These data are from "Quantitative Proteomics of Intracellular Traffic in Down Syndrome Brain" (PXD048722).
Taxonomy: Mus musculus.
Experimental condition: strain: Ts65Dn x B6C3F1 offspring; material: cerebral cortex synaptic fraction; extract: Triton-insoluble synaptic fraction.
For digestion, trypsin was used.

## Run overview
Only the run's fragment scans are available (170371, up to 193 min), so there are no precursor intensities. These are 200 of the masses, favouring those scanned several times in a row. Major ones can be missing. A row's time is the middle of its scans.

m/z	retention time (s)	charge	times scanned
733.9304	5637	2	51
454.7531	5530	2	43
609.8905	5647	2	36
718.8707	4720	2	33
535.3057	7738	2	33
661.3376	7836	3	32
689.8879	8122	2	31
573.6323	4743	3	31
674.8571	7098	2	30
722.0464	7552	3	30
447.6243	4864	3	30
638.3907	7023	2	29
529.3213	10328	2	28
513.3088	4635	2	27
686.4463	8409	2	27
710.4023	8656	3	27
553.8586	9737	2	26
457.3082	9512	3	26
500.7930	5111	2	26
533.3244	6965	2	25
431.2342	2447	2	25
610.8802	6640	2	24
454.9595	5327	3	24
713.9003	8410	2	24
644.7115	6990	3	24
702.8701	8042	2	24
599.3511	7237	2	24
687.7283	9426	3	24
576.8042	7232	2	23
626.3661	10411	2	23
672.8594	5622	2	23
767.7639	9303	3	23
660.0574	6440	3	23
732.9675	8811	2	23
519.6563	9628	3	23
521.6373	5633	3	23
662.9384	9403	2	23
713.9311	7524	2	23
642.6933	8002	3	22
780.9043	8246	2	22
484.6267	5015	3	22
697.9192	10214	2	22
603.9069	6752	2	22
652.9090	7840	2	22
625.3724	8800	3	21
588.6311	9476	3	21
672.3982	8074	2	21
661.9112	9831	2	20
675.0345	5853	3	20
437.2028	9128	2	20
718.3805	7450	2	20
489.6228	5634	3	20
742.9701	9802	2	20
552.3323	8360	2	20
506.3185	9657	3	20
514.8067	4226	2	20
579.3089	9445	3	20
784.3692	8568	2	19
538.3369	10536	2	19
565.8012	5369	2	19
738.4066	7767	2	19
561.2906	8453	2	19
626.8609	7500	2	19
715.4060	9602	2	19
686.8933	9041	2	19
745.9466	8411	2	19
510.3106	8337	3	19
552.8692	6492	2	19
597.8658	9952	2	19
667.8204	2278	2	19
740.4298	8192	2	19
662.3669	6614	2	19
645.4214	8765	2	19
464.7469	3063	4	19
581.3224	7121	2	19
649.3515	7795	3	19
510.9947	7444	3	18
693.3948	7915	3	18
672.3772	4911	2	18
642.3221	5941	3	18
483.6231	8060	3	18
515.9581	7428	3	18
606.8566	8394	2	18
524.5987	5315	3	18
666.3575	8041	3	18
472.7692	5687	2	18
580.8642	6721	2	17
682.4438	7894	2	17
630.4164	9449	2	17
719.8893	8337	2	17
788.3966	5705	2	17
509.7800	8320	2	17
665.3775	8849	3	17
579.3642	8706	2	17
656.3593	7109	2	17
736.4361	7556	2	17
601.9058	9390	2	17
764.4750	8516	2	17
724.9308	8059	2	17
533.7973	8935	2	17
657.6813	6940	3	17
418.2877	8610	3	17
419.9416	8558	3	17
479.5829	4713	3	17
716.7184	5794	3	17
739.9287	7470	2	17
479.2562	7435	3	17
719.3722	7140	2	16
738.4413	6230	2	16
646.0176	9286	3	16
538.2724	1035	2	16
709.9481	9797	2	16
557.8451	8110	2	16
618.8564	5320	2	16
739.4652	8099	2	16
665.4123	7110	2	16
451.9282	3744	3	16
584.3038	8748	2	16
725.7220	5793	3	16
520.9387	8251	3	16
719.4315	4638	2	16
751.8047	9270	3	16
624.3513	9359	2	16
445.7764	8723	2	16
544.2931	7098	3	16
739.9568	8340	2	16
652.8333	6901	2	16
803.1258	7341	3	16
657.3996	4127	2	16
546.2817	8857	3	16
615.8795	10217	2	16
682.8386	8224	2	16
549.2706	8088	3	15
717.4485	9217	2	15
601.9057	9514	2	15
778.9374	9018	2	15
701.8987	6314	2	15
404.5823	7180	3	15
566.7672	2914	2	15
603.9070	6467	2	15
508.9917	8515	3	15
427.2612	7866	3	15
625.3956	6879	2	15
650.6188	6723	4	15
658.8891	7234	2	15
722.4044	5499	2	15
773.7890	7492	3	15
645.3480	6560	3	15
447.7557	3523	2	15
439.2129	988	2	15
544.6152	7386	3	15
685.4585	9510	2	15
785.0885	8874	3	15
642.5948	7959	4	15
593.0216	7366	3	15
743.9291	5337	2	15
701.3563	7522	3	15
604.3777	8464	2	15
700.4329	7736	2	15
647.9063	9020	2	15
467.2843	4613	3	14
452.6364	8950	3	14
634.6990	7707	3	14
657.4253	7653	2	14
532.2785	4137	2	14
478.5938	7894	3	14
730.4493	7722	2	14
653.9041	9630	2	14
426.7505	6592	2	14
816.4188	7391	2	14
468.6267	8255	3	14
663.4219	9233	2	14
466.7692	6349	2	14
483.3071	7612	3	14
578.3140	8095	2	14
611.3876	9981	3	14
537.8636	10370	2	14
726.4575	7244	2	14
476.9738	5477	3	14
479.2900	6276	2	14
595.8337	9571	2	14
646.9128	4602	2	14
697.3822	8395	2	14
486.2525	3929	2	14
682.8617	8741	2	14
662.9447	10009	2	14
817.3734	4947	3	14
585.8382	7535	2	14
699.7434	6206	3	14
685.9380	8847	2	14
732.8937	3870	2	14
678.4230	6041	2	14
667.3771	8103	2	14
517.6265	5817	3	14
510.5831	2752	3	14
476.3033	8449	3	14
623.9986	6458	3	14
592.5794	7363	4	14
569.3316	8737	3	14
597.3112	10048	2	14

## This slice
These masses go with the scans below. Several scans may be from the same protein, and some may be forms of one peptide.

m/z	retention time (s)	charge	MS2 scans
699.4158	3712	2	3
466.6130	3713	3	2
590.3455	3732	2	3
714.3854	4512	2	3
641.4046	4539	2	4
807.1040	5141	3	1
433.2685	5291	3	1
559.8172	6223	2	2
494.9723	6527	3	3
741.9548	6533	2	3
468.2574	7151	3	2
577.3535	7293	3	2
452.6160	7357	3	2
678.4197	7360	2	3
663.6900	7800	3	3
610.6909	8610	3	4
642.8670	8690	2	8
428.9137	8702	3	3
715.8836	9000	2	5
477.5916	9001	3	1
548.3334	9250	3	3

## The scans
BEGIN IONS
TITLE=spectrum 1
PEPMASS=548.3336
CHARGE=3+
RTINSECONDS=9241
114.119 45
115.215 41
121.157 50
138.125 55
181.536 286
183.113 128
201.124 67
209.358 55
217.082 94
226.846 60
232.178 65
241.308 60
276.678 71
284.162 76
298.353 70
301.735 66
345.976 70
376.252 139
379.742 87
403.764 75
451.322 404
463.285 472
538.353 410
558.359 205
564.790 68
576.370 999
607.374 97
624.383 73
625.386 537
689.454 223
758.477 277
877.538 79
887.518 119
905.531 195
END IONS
Possible sequences:
  [+304.2071]-ASIISELSSK[+304.2071] (prob. 0.99)
Ions assigned: {"183.113": "internal-SI-H2O", "201.124": "internal-SI", "217.082": "internal-SE", "376.252": "b1", "451.322": "y1", "463.285": "b2", "538.353": "y2", "558.359": "b3-H2O", "576.370": "b3", "607.374": "y3-H2O", "625.386": "y3", "689.454": "b4", "758.477": "b5-H2O", "877.538": "a6", "887.518": "b6-H2O", "905.531": "b6"}

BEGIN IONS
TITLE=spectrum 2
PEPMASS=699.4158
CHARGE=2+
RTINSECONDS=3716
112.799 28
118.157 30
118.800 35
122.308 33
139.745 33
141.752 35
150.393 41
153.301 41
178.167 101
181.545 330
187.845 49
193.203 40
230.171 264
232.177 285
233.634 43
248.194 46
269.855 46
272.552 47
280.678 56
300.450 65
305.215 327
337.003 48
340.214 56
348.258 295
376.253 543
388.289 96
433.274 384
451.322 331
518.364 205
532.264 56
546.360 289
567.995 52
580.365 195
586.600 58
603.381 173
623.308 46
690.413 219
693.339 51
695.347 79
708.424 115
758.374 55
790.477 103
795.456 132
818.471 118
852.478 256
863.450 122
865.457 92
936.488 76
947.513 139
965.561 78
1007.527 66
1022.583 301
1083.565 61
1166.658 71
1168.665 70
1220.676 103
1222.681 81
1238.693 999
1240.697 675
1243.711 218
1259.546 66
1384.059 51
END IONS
Possible sequences:
  [+304.2071]-AGLGSQEK[+304.2071] (prob. 0.99)
Ions assigned: {"305.215": "cleaved tag", "348.258": "a1", "376.253": "b1", "433.274": "b2", "451.322": "y1", "518.364": "a3", "546.360": "b3", "580.365": "y2", "603.381": "b4", "690.413": "b5", "708.424": "y3", "790.477": "a6", "795.456": "y4", "818.471": "b6", "852.478": "y5", "947.513": "b7", "965.561": "y6", "1022.583": "y7"}

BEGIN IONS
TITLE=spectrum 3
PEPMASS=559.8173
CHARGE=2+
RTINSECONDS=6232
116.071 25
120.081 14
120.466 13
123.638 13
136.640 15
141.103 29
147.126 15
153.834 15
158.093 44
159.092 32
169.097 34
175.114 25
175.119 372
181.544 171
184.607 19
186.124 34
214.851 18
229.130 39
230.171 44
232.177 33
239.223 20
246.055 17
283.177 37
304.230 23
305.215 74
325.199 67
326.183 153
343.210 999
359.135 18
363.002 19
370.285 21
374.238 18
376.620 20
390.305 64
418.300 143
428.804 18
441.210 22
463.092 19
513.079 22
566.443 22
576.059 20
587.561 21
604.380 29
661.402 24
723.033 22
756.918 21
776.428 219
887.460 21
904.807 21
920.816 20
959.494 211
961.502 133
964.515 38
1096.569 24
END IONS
Possible sequences:
  [+304.2071]-LWGDPAR (prob. 0.80)
Ions assigned: {"141.103": "internal-PA-CO", "158.093": "y1-NH3", "159.092": "imm W", "169.097": "internal-PA", "175.119": "y1", "229.130": "y2-NH3", "305.215": "cleaved tag", "325.199": "y3-H2O", "326.183": "y3-NH3", "343.210": "y3", "359.135": "internal-WGD", "390.305": "a1", "418.300": "b1", "441.210": "y4-NH3", "604.380": "b2", "661.402": "b3", "776.428": "b4"}

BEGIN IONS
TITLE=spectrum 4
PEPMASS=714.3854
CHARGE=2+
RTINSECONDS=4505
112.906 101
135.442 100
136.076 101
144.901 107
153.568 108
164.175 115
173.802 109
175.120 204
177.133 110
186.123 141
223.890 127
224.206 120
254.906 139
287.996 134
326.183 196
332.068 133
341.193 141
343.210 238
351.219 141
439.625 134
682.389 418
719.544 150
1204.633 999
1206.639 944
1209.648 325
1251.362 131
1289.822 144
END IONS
Possible sequences:
  [+304.2071]-AASAAM[+15.9949]YVPAR (prob. 0.60)
Ions assigned: {"136.076": "imm Y", "175.120": "y1", "326.183": "y3-NH3", "343.210": "y3", "682.389": "parent-CH4SO²⁺"}

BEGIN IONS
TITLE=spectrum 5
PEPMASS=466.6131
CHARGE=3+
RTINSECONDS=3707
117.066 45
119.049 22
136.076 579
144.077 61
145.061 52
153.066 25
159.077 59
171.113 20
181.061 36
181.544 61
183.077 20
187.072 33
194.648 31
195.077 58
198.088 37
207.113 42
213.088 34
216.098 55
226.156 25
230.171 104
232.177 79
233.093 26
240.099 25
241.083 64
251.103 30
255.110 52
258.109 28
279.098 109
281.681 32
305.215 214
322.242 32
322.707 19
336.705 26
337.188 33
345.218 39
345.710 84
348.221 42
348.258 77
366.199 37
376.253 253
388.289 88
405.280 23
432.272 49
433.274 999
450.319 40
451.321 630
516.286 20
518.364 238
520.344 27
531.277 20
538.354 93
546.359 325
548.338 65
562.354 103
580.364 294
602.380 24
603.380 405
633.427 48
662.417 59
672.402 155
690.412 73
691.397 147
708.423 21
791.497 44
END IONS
The same neutral mass as scan 2, in a different charge state and at about the same time. Shared peaks include that scan's b1, b2, b3, b4, b5, y1, y2 and y3.
Possible sequences:
  [+304.2071]-AGLGSQEK[+304.2071] (prob. 0.99)
Ions assigned: {"117.066": "internal-GS-CO", "145.061": "internal-GS", "171.113": "internal-GL", "198.088": "internal-SQ-H2O", "216.098": "internal-SQ", "240.099": "internal-QE-H2O", "258.109": "internal-QE", "281.681": "y2-H2O²⁺", "305.215": "cleaved tag", "345.710": "y3-H2O²⁺", "348.258": "a1", "376.253": "b1", "405.280": "a2", "433.274": "b2", "451.321": "y1", "518.364": "a3", "546.359": "b3", "562.354": "y2-H2O", "580.364": "y2", "603.380": "b4", "662.417": "a5", "672.402": "b5-H2O", "690.412": "b5", "691.397": "y3-NH3", "708.423": "y3"}

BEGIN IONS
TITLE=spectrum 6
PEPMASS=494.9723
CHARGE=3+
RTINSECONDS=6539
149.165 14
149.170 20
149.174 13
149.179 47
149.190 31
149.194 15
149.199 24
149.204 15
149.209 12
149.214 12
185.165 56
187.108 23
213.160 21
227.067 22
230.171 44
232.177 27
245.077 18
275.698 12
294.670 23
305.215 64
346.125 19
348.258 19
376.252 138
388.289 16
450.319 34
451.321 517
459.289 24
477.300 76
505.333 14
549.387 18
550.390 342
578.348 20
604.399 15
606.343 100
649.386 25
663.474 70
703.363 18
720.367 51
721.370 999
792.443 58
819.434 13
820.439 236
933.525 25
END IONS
Possible sequences:
  [+304.2071]-ATEDVLVK[+304.2071] (prob. 0.99)
Ions assigned: {"185.165": "internal-VL-CO", "213.160": "internal-VL", "227.067": "internal-ED-H2O", "245.077": "internal-ED", "275.698": "y2²⁺", "305.215": "cleaved tag", "346.125": "internal-TED", "348.258": "a1", "376.252": "b1", "451.321": "y1", "459.289": "b2-H2O", "477.300": "b2", "550.390": "y2", "578.348": "a3", "606.343": "b3", "663.474": "y3", "703.363": "b4-H2O", "721.370": "b4", "792.443": "a5", "820.439": "b5", "933.525": "b6"}

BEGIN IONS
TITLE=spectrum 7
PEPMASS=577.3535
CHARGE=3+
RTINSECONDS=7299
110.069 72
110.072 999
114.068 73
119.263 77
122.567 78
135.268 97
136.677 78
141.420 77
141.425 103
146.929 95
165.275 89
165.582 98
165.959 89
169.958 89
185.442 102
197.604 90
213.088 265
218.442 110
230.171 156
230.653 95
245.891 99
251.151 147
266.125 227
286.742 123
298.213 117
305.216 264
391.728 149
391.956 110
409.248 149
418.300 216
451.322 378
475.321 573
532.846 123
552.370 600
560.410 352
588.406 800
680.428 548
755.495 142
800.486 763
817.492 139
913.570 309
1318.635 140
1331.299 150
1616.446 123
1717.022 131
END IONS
Possible sequences:
  [+304.2071]-IGIPDLHQTK[+304.2071] (prob. 0.99)
Ions assigned: {"110.072": "imm H", "213.088": "internal-PD", "251.151": "internal-LH", "266.125": "internal-HQ", "305.216": "cleaved tag", "409.248": "y4²⁺", "418.300": "b1", "451.322": "y1", "475.321": "b2", "552.370": "y2", "560.410": "a3", "588.406": "b3", "680.428": "y3", "800.486": "b5", "817.492": "y4", "913.570": "b6"}

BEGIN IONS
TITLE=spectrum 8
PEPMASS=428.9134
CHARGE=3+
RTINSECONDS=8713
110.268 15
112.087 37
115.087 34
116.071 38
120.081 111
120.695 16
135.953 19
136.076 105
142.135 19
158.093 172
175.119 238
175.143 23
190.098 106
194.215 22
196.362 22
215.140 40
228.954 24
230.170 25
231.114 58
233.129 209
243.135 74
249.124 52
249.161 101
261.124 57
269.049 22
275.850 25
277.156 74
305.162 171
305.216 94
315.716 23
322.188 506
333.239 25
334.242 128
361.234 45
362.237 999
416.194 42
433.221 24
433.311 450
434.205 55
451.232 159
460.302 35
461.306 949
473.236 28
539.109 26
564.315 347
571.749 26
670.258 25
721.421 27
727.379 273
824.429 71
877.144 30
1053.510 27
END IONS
Possible sequences:
  [+304.2071]-GVPYLEFR (prob. 0.99)
Ions assigned: {"112.087": "imm R-NH3", "120.081": "imm F", "136.076": "imm Y", "158.093": "y1-NH3", "175.119": "y1", "215.140": "internal-LE-CO", "233.129": "internal-PY-CO", "243.135": "internal-LE", "249.161": "internal-YL-CO", "261.124": "internal-PY", "277.156": "internal-YL", "305.162": "y2-NH3", "305.216": "cleaved tag", "322.188": "y2", "334.242": "a1", "362.237": "b1", "433.221": "y3-H2O", "433.311": "a2", "434.205": "y3-NH3", "451.232": "y3", "461.306": "b2", "564.315": "y4", "721.421": "b4", "727.379": "y5", "824.429": "y6"}

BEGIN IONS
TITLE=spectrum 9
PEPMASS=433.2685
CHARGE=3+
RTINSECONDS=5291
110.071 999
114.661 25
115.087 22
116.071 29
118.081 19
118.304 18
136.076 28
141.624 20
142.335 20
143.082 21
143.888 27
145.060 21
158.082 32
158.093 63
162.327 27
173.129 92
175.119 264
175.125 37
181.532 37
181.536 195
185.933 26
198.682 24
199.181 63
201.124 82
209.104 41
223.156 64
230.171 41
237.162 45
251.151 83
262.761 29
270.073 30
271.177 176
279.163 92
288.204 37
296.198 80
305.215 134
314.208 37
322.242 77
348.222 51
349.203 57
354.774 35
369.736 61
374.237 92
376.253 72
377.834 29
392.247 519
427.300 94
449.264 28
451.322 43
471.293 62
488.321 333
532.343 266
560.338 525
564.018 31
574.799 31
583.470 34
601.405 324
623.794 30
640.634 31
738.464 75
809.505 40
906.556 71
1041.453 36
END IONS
Possible sequences:
  [+304.2071]-SPAHLSLIR (prob. 0.99)
Ions assigned: {"110.071": "imm H", "158.093": "y1-NH3", "173.129": "internal-LS-CO", "175.119": "y1", "201.124": "internal-LS", "209.104": "internal-AH", "223.156": "internal-HL-CO", "251.151": "internal-HL", "271.177": "y2-NH3", "288.204": "y2", "296.198": "internal-LSL-H2O", "305.215": "cleaved tag", "314.208": "internal-LSL", "349.203": "b4²⁺", "369.736": "y6²⁺", "392.247": "b1", "449.264": "b6²⁺", "471.293": "b2-H2O", "488.321": "y4", "532.343": "a3", "560.338": "b3", "601.405": "y5", "738.464": "y6", "809.505": "y7", "906.556": "y8"}

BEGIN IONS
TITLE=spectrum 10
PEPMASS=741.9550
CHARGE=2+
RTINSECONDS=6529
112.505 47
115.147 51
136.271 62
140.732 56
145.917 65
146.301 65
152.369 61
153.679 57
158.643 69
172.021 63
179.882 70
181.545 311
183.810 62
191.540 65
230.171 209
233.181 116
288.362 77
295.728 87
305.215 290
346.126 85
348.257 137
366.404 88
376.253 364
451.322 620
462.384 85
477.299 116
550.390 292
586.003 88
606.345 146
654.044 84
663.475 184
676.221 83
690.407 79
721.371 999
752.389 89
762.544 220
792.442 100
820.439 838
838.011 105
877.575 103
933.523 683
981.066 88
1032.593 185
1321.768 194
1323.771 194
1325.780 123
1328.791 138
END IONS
Same neutral mass as scan 6, in a different charge state and at about the same time. Recurring here: scan 6's b2, b3, b4, b5, b6, y1, y2 and y3.
Possible sequences:
  [+304.2071]-ATEDVLVK[+304.2071] (prob. 0.99)
Ions assigned: {"305.215": "cleaved tag", "346.126": "internal-TED", "348.257": "a1", "376.253": "b1", "451.322": "y1", "477.299": "b2", "550.390": "y2", "606.345": "b3", "663.475": "y3", "721.371": "b4", "762.544": "y4", "792.442": "a5", "820.439": "b5", "877.575": "y5", "933.523": "b6", "1032.593": "b7"}

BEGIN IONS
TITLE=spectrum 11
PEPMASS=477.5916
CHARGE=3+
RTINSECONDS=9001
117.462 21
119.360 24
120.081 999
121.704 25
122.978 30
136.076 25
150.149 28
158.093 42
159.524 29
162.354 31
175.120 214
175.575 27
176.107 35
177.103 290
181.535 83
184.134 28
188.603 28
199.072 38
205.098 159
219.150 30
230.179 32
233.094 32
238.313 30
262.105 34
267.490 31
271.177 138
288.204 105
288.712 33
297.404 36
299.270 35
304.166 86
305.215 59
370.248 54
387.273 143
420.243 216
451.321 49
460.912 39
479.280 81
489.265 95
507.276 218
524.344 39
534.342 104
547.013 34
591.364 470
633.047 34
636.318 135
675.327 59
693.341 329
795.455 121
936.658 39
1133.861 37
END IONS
Possible sequences:
  [+304.2071]-DSEGFGFVLR (prob. 0.99)
Ions assigned: {"120.081": "imm F", "158.093": "y1-NH3", "175.120": "y1", "177.103": "internal-GF-CO", "205.098": "internal-GF", "271.177": "y2-NH3", "288.204": "y2", "304.166": "internal-GFV", "305.215": "cleaved tag", "370.248": "y3-NH3", "387.273": "y3", "420.243": "b1", "479.280": "a2", "489.265": "b2-H2O", "507.276": "b2", "534.342": "y4", "591.364": "y5", "636.318": "b3", "675.327": "b4-H2O", "693.341": "b4", "795.455": "y7"}

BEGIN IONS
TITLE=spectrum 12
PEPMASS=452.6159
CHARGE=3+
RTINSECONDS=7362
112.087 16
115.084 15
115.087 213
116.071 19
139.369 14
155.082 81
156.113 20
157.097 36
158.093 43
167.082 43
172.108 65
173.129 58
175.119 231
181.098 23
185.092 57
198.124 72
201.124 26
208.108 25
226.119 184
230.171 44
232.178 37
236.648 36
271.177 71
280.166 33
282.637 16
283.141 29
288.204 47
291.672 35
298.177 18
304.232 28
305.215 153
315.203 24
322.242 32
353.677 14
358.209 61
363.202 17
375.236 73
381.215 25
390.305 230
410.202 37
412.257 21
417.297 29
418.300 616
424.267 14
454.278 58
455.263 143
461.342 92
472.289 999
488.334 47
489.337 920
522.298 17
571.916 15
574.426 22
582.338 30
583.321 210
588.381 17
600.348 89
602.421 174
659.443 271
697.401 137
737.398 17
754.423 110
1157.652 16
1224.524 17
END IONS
Possible sequences:
  [+304.2071]-LALGPQPSLR (prob. 0.99)
Ions assigned: {"112.087": "imm R-NH3", "155.082": "internal-GP", "157.097": "internal-PS-CO", "158.093": "y1-NH3", "167.082": "internal-PS-H2O", "173.129": "internal-SL-CO", "175.119": "y1", "185.092": "internal-PS", "198.124": "internal-PQ-CO", "201.124": "internal-SL", "226.119": "internal-PQ", "236.648": "y4²⁺", "271.177": "y2-NH3", "280.166": "internal-PSL-H2O", "283.141": "internal-GPQ", "288.204": "y2", "291.672": "y5-H2O²⁺", "298.177": "internal-PSL", "305.215": "cleaved tag", "358.209": "y3-NH3", "375.236": "y3", "390.305": "a1", "410.202": "internal-PQPS", "418.300": "b1", "454.278": "y4-H2O", "455.263": "y4-NH3", "461.342": "a2", "472.289": "y4", "489.337": "b2", "574.426": "a3", "582.338": "y5-H2O", "583.321": "y5-NH3", "600.348": "y5", "602.421": "b3", "659.443": "b4", "697.401": "y6", "737.398": "y7-NH3", "754.423": "y7"}

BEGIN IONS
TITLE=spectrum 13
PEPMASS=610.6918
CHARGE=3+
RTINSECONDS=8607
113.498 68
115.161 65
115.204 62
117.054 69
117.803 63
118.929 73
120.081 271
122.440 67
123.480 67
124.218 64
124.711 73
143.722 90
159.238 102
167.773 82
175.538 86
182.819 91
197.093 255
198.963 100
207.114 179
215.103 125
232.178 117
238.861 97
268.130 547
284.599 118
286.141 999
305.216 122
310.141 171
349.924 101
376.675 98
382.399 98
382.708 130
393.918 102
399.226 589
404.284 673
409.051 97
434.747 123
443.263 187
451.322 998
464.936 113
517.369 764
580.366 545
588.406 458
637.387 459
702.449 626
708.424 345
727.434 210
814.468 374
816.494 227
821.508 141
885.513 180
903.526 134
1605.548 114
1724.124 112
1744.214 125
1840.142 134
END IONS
Possible sequences:
  [+304.2071]-VLANNSLSFEK[+304.2071] (prob. 0.99)
Ions assigned: {"120.081": "imm F", "305.216": "cleaved tag", "399.226": "y4-NH3²⁺", "404.284": "b1", "451.322": "y1", "517.369": "b2", "580.366": "y2", "588.406": "b3", "702.449": "b4", "727.434": "y3", "814.468": "y4", "816.494": "b5", "885.513": "b6-H2O", "903.526": "b6"}

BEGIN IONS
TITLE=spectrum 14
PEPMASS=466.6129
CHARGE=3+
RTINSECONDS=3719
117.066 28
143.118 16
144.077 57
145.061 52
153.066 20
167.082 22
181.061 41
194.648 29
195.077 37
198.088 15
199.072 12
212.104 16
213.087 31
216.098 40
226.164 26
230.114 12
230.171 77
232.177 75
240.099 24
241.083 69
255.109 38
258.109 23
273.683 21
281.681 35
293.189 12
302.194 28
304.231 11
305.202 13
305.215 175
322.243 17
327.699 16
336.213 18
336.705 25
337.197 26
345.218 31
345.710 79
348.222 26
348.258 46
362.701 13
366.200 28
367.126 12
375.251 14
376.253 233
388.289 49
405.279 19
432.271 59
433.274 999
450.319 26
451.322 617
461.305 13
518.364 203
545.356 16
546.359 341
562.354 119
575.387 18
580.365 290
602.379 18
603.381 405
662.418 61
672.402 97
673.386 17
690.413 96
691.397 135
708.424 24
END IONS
Same neutral mass as scan 2, at another charge and at about the same time. Shared peaks include scan 2's b1, b2, b3, b4, b5, y1, y2 and y3.
Possible sequences:
  [+304.2071]-AGLGSQEK[+304.2071] (prob. 0.99)
Ions assigned: {"117.066": "internal-GS-CO", "145.061": "internal-GS", "198.088": "internal-SQ-H2O", "216.098": "internal-SQ", "226.164": "y1²⁺", "230.114": "internal-QE-CO", "240.099": "internal-QE-H2O", "258.109": "internal-QE", "281.681": "y2-H2O²⁺", "305.215": "cleaved tag", "345.710": "y3-H2O²⁺", "348.258": "a1", "376.253": "b1", "405.279": "a2", "433.274": "b2", "451.322": "y1", "518.364": "a3", "546.359": "b3", "562.354": "y2-H2O", "575.387": "a4", "580.365": "y2", "603.381": "b4", "662.418": "a5", "672.402": "b5-H2O", "690.413": "b5", "691.397": "y3-NH3", "708.424": "y3"}

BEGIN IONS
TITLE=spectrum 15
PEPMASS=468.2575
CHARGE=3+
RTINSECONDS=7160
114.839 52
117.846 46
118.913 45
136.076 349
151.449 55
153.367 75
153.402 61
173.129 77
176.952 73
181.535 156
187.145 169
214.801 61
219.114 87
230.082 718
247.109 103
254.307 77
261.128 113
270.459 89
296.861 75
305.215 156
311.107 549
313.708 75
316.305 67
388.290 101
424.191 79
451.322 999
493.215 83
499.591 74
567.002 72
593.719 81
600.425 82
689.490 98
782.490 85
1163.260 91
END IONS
Possible sequences: unknown

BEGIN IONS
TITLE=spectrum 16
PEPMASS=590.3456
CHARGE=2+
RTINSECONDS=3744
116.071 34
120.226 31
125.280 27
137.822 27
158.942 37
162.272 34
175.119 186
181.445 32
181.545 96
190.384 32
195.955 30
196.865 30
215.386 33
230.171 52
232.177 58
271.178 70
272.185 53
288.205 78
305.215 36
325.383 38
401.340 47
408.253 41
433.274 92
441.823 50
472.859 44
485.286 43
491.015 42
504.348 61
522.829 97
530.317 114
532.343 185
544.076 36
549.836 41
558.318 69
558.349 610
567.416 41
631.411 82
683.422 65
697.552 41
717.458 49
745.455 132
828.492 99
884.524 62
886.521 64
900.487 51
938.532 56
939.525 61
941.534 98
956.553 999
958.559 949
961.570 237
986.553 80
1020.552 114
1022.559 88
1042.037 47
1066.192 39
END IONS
Possible sequences:
  [+304.2071]-QVVNM[+15.9949]IR (prob. 0.90)
Ions assigned: {"175.119": "y1", "271.178": "y2-NH3", "288.205": "y2", "305.215": "cleaved tag", "433.274": "b1", "485.286": "y4-CH4SO", "504.348": "a2", "532.343": "b2", "558.349": "parent-CH4SO²⁺", "631.411": "b3", "683.422": "y6-CH4SO", "717.458": "a4", "745.455": "b4", "828.492": "b5-CH4SO"}

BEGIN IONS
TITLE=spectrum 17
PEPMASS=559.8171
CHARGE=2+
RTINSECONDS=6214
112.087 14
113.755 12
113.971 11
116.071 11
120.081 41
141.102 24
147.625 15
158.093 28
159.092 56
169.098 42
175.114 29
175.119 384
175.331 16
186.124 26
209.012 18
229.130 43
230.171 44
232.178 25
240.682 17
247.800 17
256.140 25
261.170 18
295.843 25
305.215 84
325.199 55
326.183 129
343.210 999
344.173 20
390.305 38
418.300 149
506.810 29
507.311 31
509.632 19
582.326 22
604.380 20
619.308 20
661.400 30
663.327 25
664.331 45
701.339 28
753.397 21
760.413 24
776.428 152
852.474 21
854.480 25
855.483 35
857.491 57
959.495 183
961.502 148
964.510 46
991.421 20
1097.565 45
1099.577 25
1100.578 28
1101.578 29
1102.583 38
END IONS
Possible sequences:
  [+304.2071]-LWGDPAR (prob. 0.80)
Ions assigned: {"112.087": "imm R-NH3", "141.102": "internal-PA-CO", "158.093": "y1-NH3", "159.092": "imm W", "169.098": "internal-PA", "175.119": "y1", "229.130": "y2-NH3", "305.215": "cleaved tag", "325.199": "y3-H2O", "326.183": "y3-NH3", "343.210": "y3", "390.305": "a1", "418.300": "b1", "604.380": "b2", "661.400": "b3", "701.339": "y6", "776.428": "b4"}

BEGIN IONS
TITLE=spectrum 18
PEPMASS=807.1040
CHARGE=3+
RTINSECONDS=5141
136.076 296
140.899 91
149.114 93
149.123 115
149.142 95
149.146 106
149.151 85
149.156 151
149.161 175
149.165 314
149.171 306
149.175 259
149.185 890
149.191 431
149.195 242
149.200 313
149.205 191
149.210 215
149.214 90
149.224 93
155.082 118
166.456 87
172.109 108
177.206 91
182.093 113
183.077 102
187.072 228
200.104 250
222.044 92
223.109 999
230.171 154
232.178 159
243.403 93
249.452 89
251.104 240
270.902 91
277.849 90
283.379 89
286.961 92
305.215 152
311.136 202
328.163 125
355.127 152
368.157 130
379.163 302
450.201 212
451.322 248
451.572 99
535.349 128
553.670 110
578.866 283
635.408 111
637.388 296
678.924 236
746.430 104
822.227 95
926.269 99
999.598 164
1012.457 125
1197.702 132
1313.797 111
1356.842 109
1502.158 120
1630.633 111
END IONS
Possible sequences:
  SYQAQGEGEISLSK[+304.2071]GEK[+304.2071] (prob. 0.99)
Ions assigned: {"136.076": "imm Y", "223.109": "a2", "251.104": "b2", "305.215": "cleaved tag", "328.163": "internal-QAQ", "379.163": "b3", "450.201": "b4", "451.322": "y1", "535.349": "y4²⁺", "578.866": "y5²⁺", "635.408": "y6²⁺", "637.388": "y3", "678.924": "y7²⁺", "1356.842": "y7"}

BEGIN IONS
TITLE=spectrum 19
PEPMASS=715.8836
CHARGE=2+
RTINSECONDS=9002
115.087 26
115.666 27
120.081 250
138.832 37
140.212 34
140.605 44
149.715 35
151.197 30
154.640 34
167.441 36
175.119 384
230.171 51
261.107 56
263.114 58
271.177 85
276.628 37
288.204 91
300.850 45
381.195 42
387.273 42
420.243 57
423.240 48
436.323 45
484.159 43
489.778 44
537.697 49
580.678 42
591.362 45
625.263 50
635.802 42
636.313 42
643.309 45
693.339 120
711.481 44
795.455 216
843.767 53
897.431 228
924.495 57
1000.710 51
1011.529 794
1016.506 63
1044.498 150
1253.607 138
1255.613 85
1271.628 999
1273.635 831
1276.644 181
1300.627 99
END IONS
Same neutral mass as scan 11, in a different charge state and at about the same time. The peaks in common include that scan's b1, b3, b4, y1, y2, y3, y5 and y7.
Possible sequences:
  [+304.2071]-DSEGFGFVLR (prob. 0.99)
Ions assigned: {"120.081": "imm F", "175.119": "y1", "271.177": "y2-NH3", "288.204": "y2", "387.273": "y3", "420.243": "b1", "591.362": "y5", "636.313": "b3", "693.339": "b4", "795.455": "y7", "897.431": "b6", "924.495": "y8", "1011.529": "y9", "1016.506": "a7", "1044.498": "b7"}

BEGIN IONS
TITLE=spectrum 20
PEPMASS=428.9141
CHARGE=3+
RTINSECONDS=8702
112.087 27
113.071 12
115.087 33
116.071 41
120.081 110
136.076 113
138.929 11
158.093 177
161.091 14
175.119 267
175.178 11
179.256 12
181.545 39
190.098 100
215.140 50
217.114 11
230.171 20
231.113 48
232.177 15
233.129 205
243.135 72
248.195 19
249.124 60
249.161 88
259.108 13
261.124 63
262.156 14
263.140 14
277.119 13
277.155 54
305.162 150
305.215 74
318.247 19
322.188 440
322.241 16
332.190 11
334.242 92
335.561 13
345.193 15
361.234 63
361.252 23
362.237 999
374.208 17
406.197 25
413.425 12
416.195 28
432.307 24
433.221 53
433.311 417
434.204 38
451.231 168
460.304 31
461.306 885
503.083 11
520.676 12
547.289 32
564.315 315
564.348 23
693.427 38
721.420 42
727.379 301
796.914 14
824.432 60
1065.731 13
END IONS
Same precursor as scan 8 and at about the same time. Recurring here: scan 8's b2, b4, y1, y2, y3, y4, y5 and y6.
Possible sequences:
  [+304.2071]-GVPYLEFR (prob. 0.99)
Ions assigned: {"112.087": "imm R-NH3", "120.081": "imm F", "136.076": "imm Y", "158.093": "y1-NH3", "175.119": "y1", "215.140": "internal-LE-CO", "217.114": "y3-H2O²⁺", "233.129": "internal-PY-CO", "243.135": "internal-LE", "249.124": "internal-EF-CO", "249.161": "internal-YL-CO", "259.108": "internal-EF-H2O", "261.124": "internal-PY", "277.119": "internal-EF", "277.155": "internal-YL", "305.162": "y2-NH3", "305.215": "cleaved tag", "322.188": "y2", "334.242": "a1", "362.237": "b1", "374.208": "internal-PYL", "406.197": "internal-YLE", "433.221": "y3-H2O", "433.311": "a2", "434.204": "y3-NH3", "451.231": "y3", "461.306": "b2", "547.289": "y4-NH3", "564.315": "y4", "693.427": "a4", "721.420": "b4", "727.379": "y5", "824.432": "y6"}

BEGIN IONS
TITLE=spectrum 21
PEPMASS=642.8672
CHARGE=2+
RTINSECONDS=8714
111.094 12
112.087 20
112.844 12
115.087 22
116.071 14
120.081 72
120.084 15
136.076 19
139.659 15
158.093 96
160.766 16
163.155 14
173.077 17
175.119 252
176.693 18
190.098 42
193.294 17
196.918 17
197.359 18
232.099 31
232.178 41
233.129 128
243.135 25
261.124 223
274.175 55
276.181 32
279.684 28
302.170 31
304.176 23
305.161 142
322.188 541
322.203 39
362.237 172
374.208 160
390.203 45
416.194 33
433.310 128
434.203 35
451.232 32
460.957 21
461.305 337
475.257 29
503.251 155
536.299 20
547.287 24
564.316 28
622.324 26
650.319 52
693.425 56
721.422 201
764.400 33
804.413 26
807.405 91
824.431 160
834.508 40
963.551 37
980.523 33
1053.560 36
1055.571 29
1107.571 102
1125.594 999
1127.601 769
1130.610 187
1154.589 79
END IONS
The same neutral mass as scan 20, in a different charge state and at about the same time. Shared peaks include scan 20's b1, b2, b4, y1, y2, y3, y4 and y6.
Possible sequences:
  [+304.2071]-GVPYLEFR (prob. 0.99)
Ions assigned: {"112.087": "imm R-NH3", "120.081": "imm F", "136.076": "imm Y", "158.093": "y1-NH3", "175.119": "y1", "304.176": "y2-H2O", "305.161": "y2-NH3", "322.188": "y2", "362.237": "b1", "374.208": "internal-PYL", "390.203": "internal-LEF", "433.310": "a2", "434.203": "y3-NH3", "451.232": "y3", "461.305": "b2", "503.251": "internal-PYLE", "547.287": "y4-NH3", "564.316": "y4", "650.319": "internal-PYLEF", "693.425": "a4", "721.422": "b4", "807.405": "y6-NH3", "824.431": "y6", "834.508": "b5", "963.551": "b6"}

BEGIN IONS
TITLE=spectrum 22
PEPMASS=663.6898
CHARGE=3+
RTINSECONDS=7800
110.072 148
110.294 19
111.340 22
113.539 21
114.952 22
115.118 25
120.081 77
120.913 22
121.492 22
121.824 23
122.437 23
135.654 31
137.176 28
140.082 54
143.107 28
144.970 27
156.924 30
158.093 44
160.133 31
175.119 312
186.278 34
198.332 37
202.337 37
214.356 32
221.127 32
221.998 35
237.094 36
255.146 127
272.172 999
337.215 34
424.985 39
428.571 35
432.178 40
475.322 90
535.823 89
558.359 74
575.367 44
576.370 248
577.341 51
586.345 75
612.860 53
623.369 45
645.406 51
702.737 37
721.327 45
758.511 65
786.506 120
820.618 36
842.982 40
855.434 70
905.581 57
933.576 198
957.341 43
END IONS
Possible sequences:
  [+304.2071]-GLTPLFHTAM[+15.9949]VGGDPR (prob. 0.99)
Ions assigned: {"110.072": "imm H", "120.081": "imm F", "158.093": "y1-NH3", "175.119": "y1", "255.146": "y2-NH3", "272.172": "y2", "475.322": "b2", "535.823": "b7²⁺", "558.359": "b3-H2O", "576.370": "b3", "577.341": "b8-H2O²⁺", "586.345": "b8²⁺", "612.860": "b9-H2O²⁺", "758.511": "a5", "786.506": "b5", "855.434": "y9-CH4SO", "905.581": "a6", "933.576": "b6"}

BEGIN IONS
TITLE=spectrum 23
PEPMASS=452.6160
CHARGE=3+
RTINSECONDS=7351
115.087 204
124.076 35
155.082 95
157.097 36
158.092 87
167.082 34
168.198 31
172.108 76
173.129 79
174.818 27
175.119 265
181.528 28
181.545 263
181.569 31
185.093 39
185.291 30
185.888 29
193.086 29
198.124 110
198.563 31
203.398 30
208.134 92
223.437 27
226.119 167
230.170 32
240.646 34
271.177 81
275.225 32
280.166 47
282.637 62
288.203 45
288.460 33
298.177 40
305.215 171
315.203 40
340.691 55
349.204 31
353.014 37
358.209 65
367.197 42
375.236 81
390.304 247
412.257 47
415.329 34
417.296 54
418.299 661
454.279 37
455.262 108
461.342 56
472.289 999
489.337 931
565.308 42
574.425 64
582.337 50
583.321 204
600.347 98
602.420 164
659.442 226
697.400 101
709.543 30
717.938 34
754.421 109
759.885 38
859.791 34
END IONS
The same precursor as scan 12 and at about the same time. The peaks in common include that scan's b4, y1, y2, y3, y4, y5, y6 and y7.
Possible sequences:
  [+304.2071]-LALGPQPSLR (prob. 0.99)
Ions assigned: {"155.082": "internal-GP", "157.097": "internal-PS-CO", "158.092": "y1-NH3", "167.082": "internal-PS-H2O", "175.119": "y1", "185.093": "internal-PS", "198.124": "internal-PQ-CO", "226.119": "internal-PQ", "271.177": "y2-NH3", "280.166": "internal-PSL-H2O", "288.203": "y2", "298.177": "internal-PSL", "305.215": "cleaved tag", "340.691": "y6-NH3²⁺", "349.204": "y6²⁺", "358.209": "y3-NH3", "375.236": "y3", "390.304": "a1", "418.299": "b1", "454.279": "y4-H2O", "455.262": "y4-NH3", "461.342": "a2", "472.289": "y4", "489.337": "b2", "574.425": "a3", "582.337": "y5-H2O", "583.321": "y5-NH3", "600.347": "y5", "602.420": "b3", "659.442": "b4", "697.400": "y6", "754.421": "y7"}

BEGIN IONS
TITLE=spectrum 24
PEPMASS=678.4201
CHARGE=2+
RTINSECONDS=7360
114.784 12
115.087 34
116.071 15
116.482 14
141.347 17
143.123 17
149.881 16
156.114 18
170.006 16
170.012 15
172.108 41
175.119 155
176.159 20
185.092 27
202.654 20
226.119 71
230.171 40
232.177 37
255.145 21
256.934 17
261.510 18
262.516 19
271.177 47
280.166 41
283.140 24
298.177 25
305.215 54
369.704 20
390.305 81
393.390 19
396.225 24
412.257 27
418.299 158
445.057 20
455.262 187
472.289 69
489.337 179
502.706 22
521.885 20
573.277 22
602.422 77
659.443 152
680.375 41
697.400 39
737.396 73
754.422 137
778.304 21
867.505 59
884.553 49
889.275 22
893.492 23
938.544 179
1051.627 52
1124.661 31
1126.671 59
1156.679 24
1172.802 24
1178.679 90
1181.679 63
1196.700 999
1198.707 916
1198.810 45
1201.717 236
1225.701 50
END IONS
The same neutral mass as scan 12, at another charge and at about the same time. Recurring here: that scan's b1, b2, b3, b4, y1, y4, y6 and y7.
Possible sequences:
  [+304.2071]-LALGPQPSLR (prob. 0.99)
Ions assigned: {"175.119": "y1", "271.177": "y2-NH3", "280.166": "internal-PSL-H2O", "283.140": "internal-GPQ", "298.177": "internal-PSL", "305.215": "cleaved tag", "390.305": "a1", "396.225": "internal-LGPQ", "418.299": "b1", "455.262": "y4-NH3", "472.289": "y4", "489.337": "b2", "602.422": "b3", "659.443": "b4", "680.375": "y6-NH3", "697.400": "y6", "737.396": "y7-NH3", "754.422": "y7", "867.505": "y8", "884.553": "b6", "938.544": "y9"}

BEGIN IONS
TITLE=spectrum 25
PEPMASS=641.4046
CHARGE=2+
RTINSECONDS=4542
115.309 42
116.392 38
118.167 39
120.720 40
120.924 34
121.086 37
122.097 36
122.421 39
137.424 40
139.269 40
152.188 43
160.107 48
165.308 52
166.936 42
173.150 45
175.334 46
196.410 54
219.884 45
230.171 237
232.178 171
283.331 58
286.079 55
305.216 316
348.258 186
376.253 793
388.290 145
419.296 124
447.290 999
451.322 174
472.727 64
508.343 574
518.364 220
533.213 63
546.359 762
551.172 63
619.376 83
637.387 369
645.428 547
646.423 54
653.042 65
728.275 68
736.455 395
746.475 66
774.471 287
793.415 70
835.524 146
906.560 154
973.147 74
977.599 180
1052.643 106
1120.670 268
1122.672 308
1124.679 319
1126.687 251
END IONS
Possible sequences:
  [+304.2071]-AAVVEGK[+304.2071] (prob. 0.99)
Ions assigned: {"305.216": "cleaved tag", "348.258": "a1", "376.253": "b1", "419.296": "a2", "447.290": "b2", "451.322": "y1", "508.343": "y2", "518.364": "a3", "546.359": "b3", "619.376": "y3-H2O", "637.387": "y3", "645.428": "b4", "736.455": "y4", "746.475": "a5", "774.471": "b5", "835.524": "y5", "906.560": "y6"}

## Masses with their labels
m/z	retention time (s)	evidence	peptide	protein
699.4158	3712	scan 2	[+304.2071]-AGLGSQEK[+304.2071]	Shank1
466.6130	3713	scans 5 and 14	[+304.2071]-AGLGSQEK[+304.2071]	Shank1
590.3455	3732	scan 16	[+304.2071]-QVVNM[+15.9949]IR	Shank1 (or a close relative)
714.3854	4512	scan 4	[+304.2071]-AASAAM[+15.9949]YVPAR (uncertain)	Shank1, if the peptide is right
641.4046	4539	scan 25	[+304.2071]-AAVVEGK[+304.2071]	Clstn1
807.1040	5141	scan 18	SYQAQGEGEISLSK[+304.2071]GEK[+304.2071]	Shank1
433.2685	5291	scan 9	[+304.2071]-SPAHLSLIR	Srp72
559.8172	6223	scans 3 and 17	[+304.2071]-LWGDPAR (uncertain)	Shank1, if the peptide is right
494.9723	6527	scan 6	[+304.2071]-ATEDVLVK[+304.2071]	Clstn1
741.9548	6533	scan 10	[+304.2071]-ATEDVLVK[+304.2071]	Clstn1
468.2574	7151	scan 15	unassigned	-
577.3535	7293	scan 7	[+304.2071]-IGIPDLHQTK[+304.2071]	Shank1
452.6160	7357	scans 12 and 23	[+304.2071]-LALGPQPSLR	Shank1
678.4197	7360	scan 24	[+304.2071]-LALGPQPSLR	Shank1
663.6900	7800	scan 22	[+304.2071]-GLTPLFHTAM[+15.9949]VGGDPR	Shank1
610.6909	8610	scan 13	[+304.2071]-VLANNSLSFEK[+304.2071]	Srp72
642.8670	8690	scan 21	[+304.2071]-GVPYLEFR	Shank1
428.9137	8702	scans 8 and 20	[+304.2071]-GVPYLEFR	Shank1
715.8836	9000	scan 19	[+304.2071]-DSEGFGFVLR	Shank1
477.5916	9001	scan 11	[+304.2071]-DSEGFGFVLR	Shank1
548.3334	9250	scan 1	[+304.2071]-ASIISELSSK[+304.2071]	Shank1

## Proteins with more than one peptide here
- Scans 1, 2, 5, 7, 8, 11, 12, 14, 16, 18, 19, 20, 21, 22, 23 and 24: 9 peptides of SH3 and multiple ankyrin repeat domains protein 1 (Shank1, D3YZU1). These scans cover residues 77-86, 148-155, 280-295, 564-580, 670-679, 737-743, 1047-1056, 1430-1437 and 1874-1883 of its 2167 residues. 1 of the peptides could also come from a close relative. Scans 3, 4 and 17 may belong here too.
- Scans 6, 10 and 25: 2 peptides of Calsyntenin-1 (Clstn1, Q9EPL2). These scans cover residues 171-177 and 247-254 of its 979 residues.
- Scans 9 and 13: 2 peptides of Signal recognition particle subunit SRP72 (Srp72, F8VQC1). These scans cover residues 74-84 and 443-451 of its 671 residues.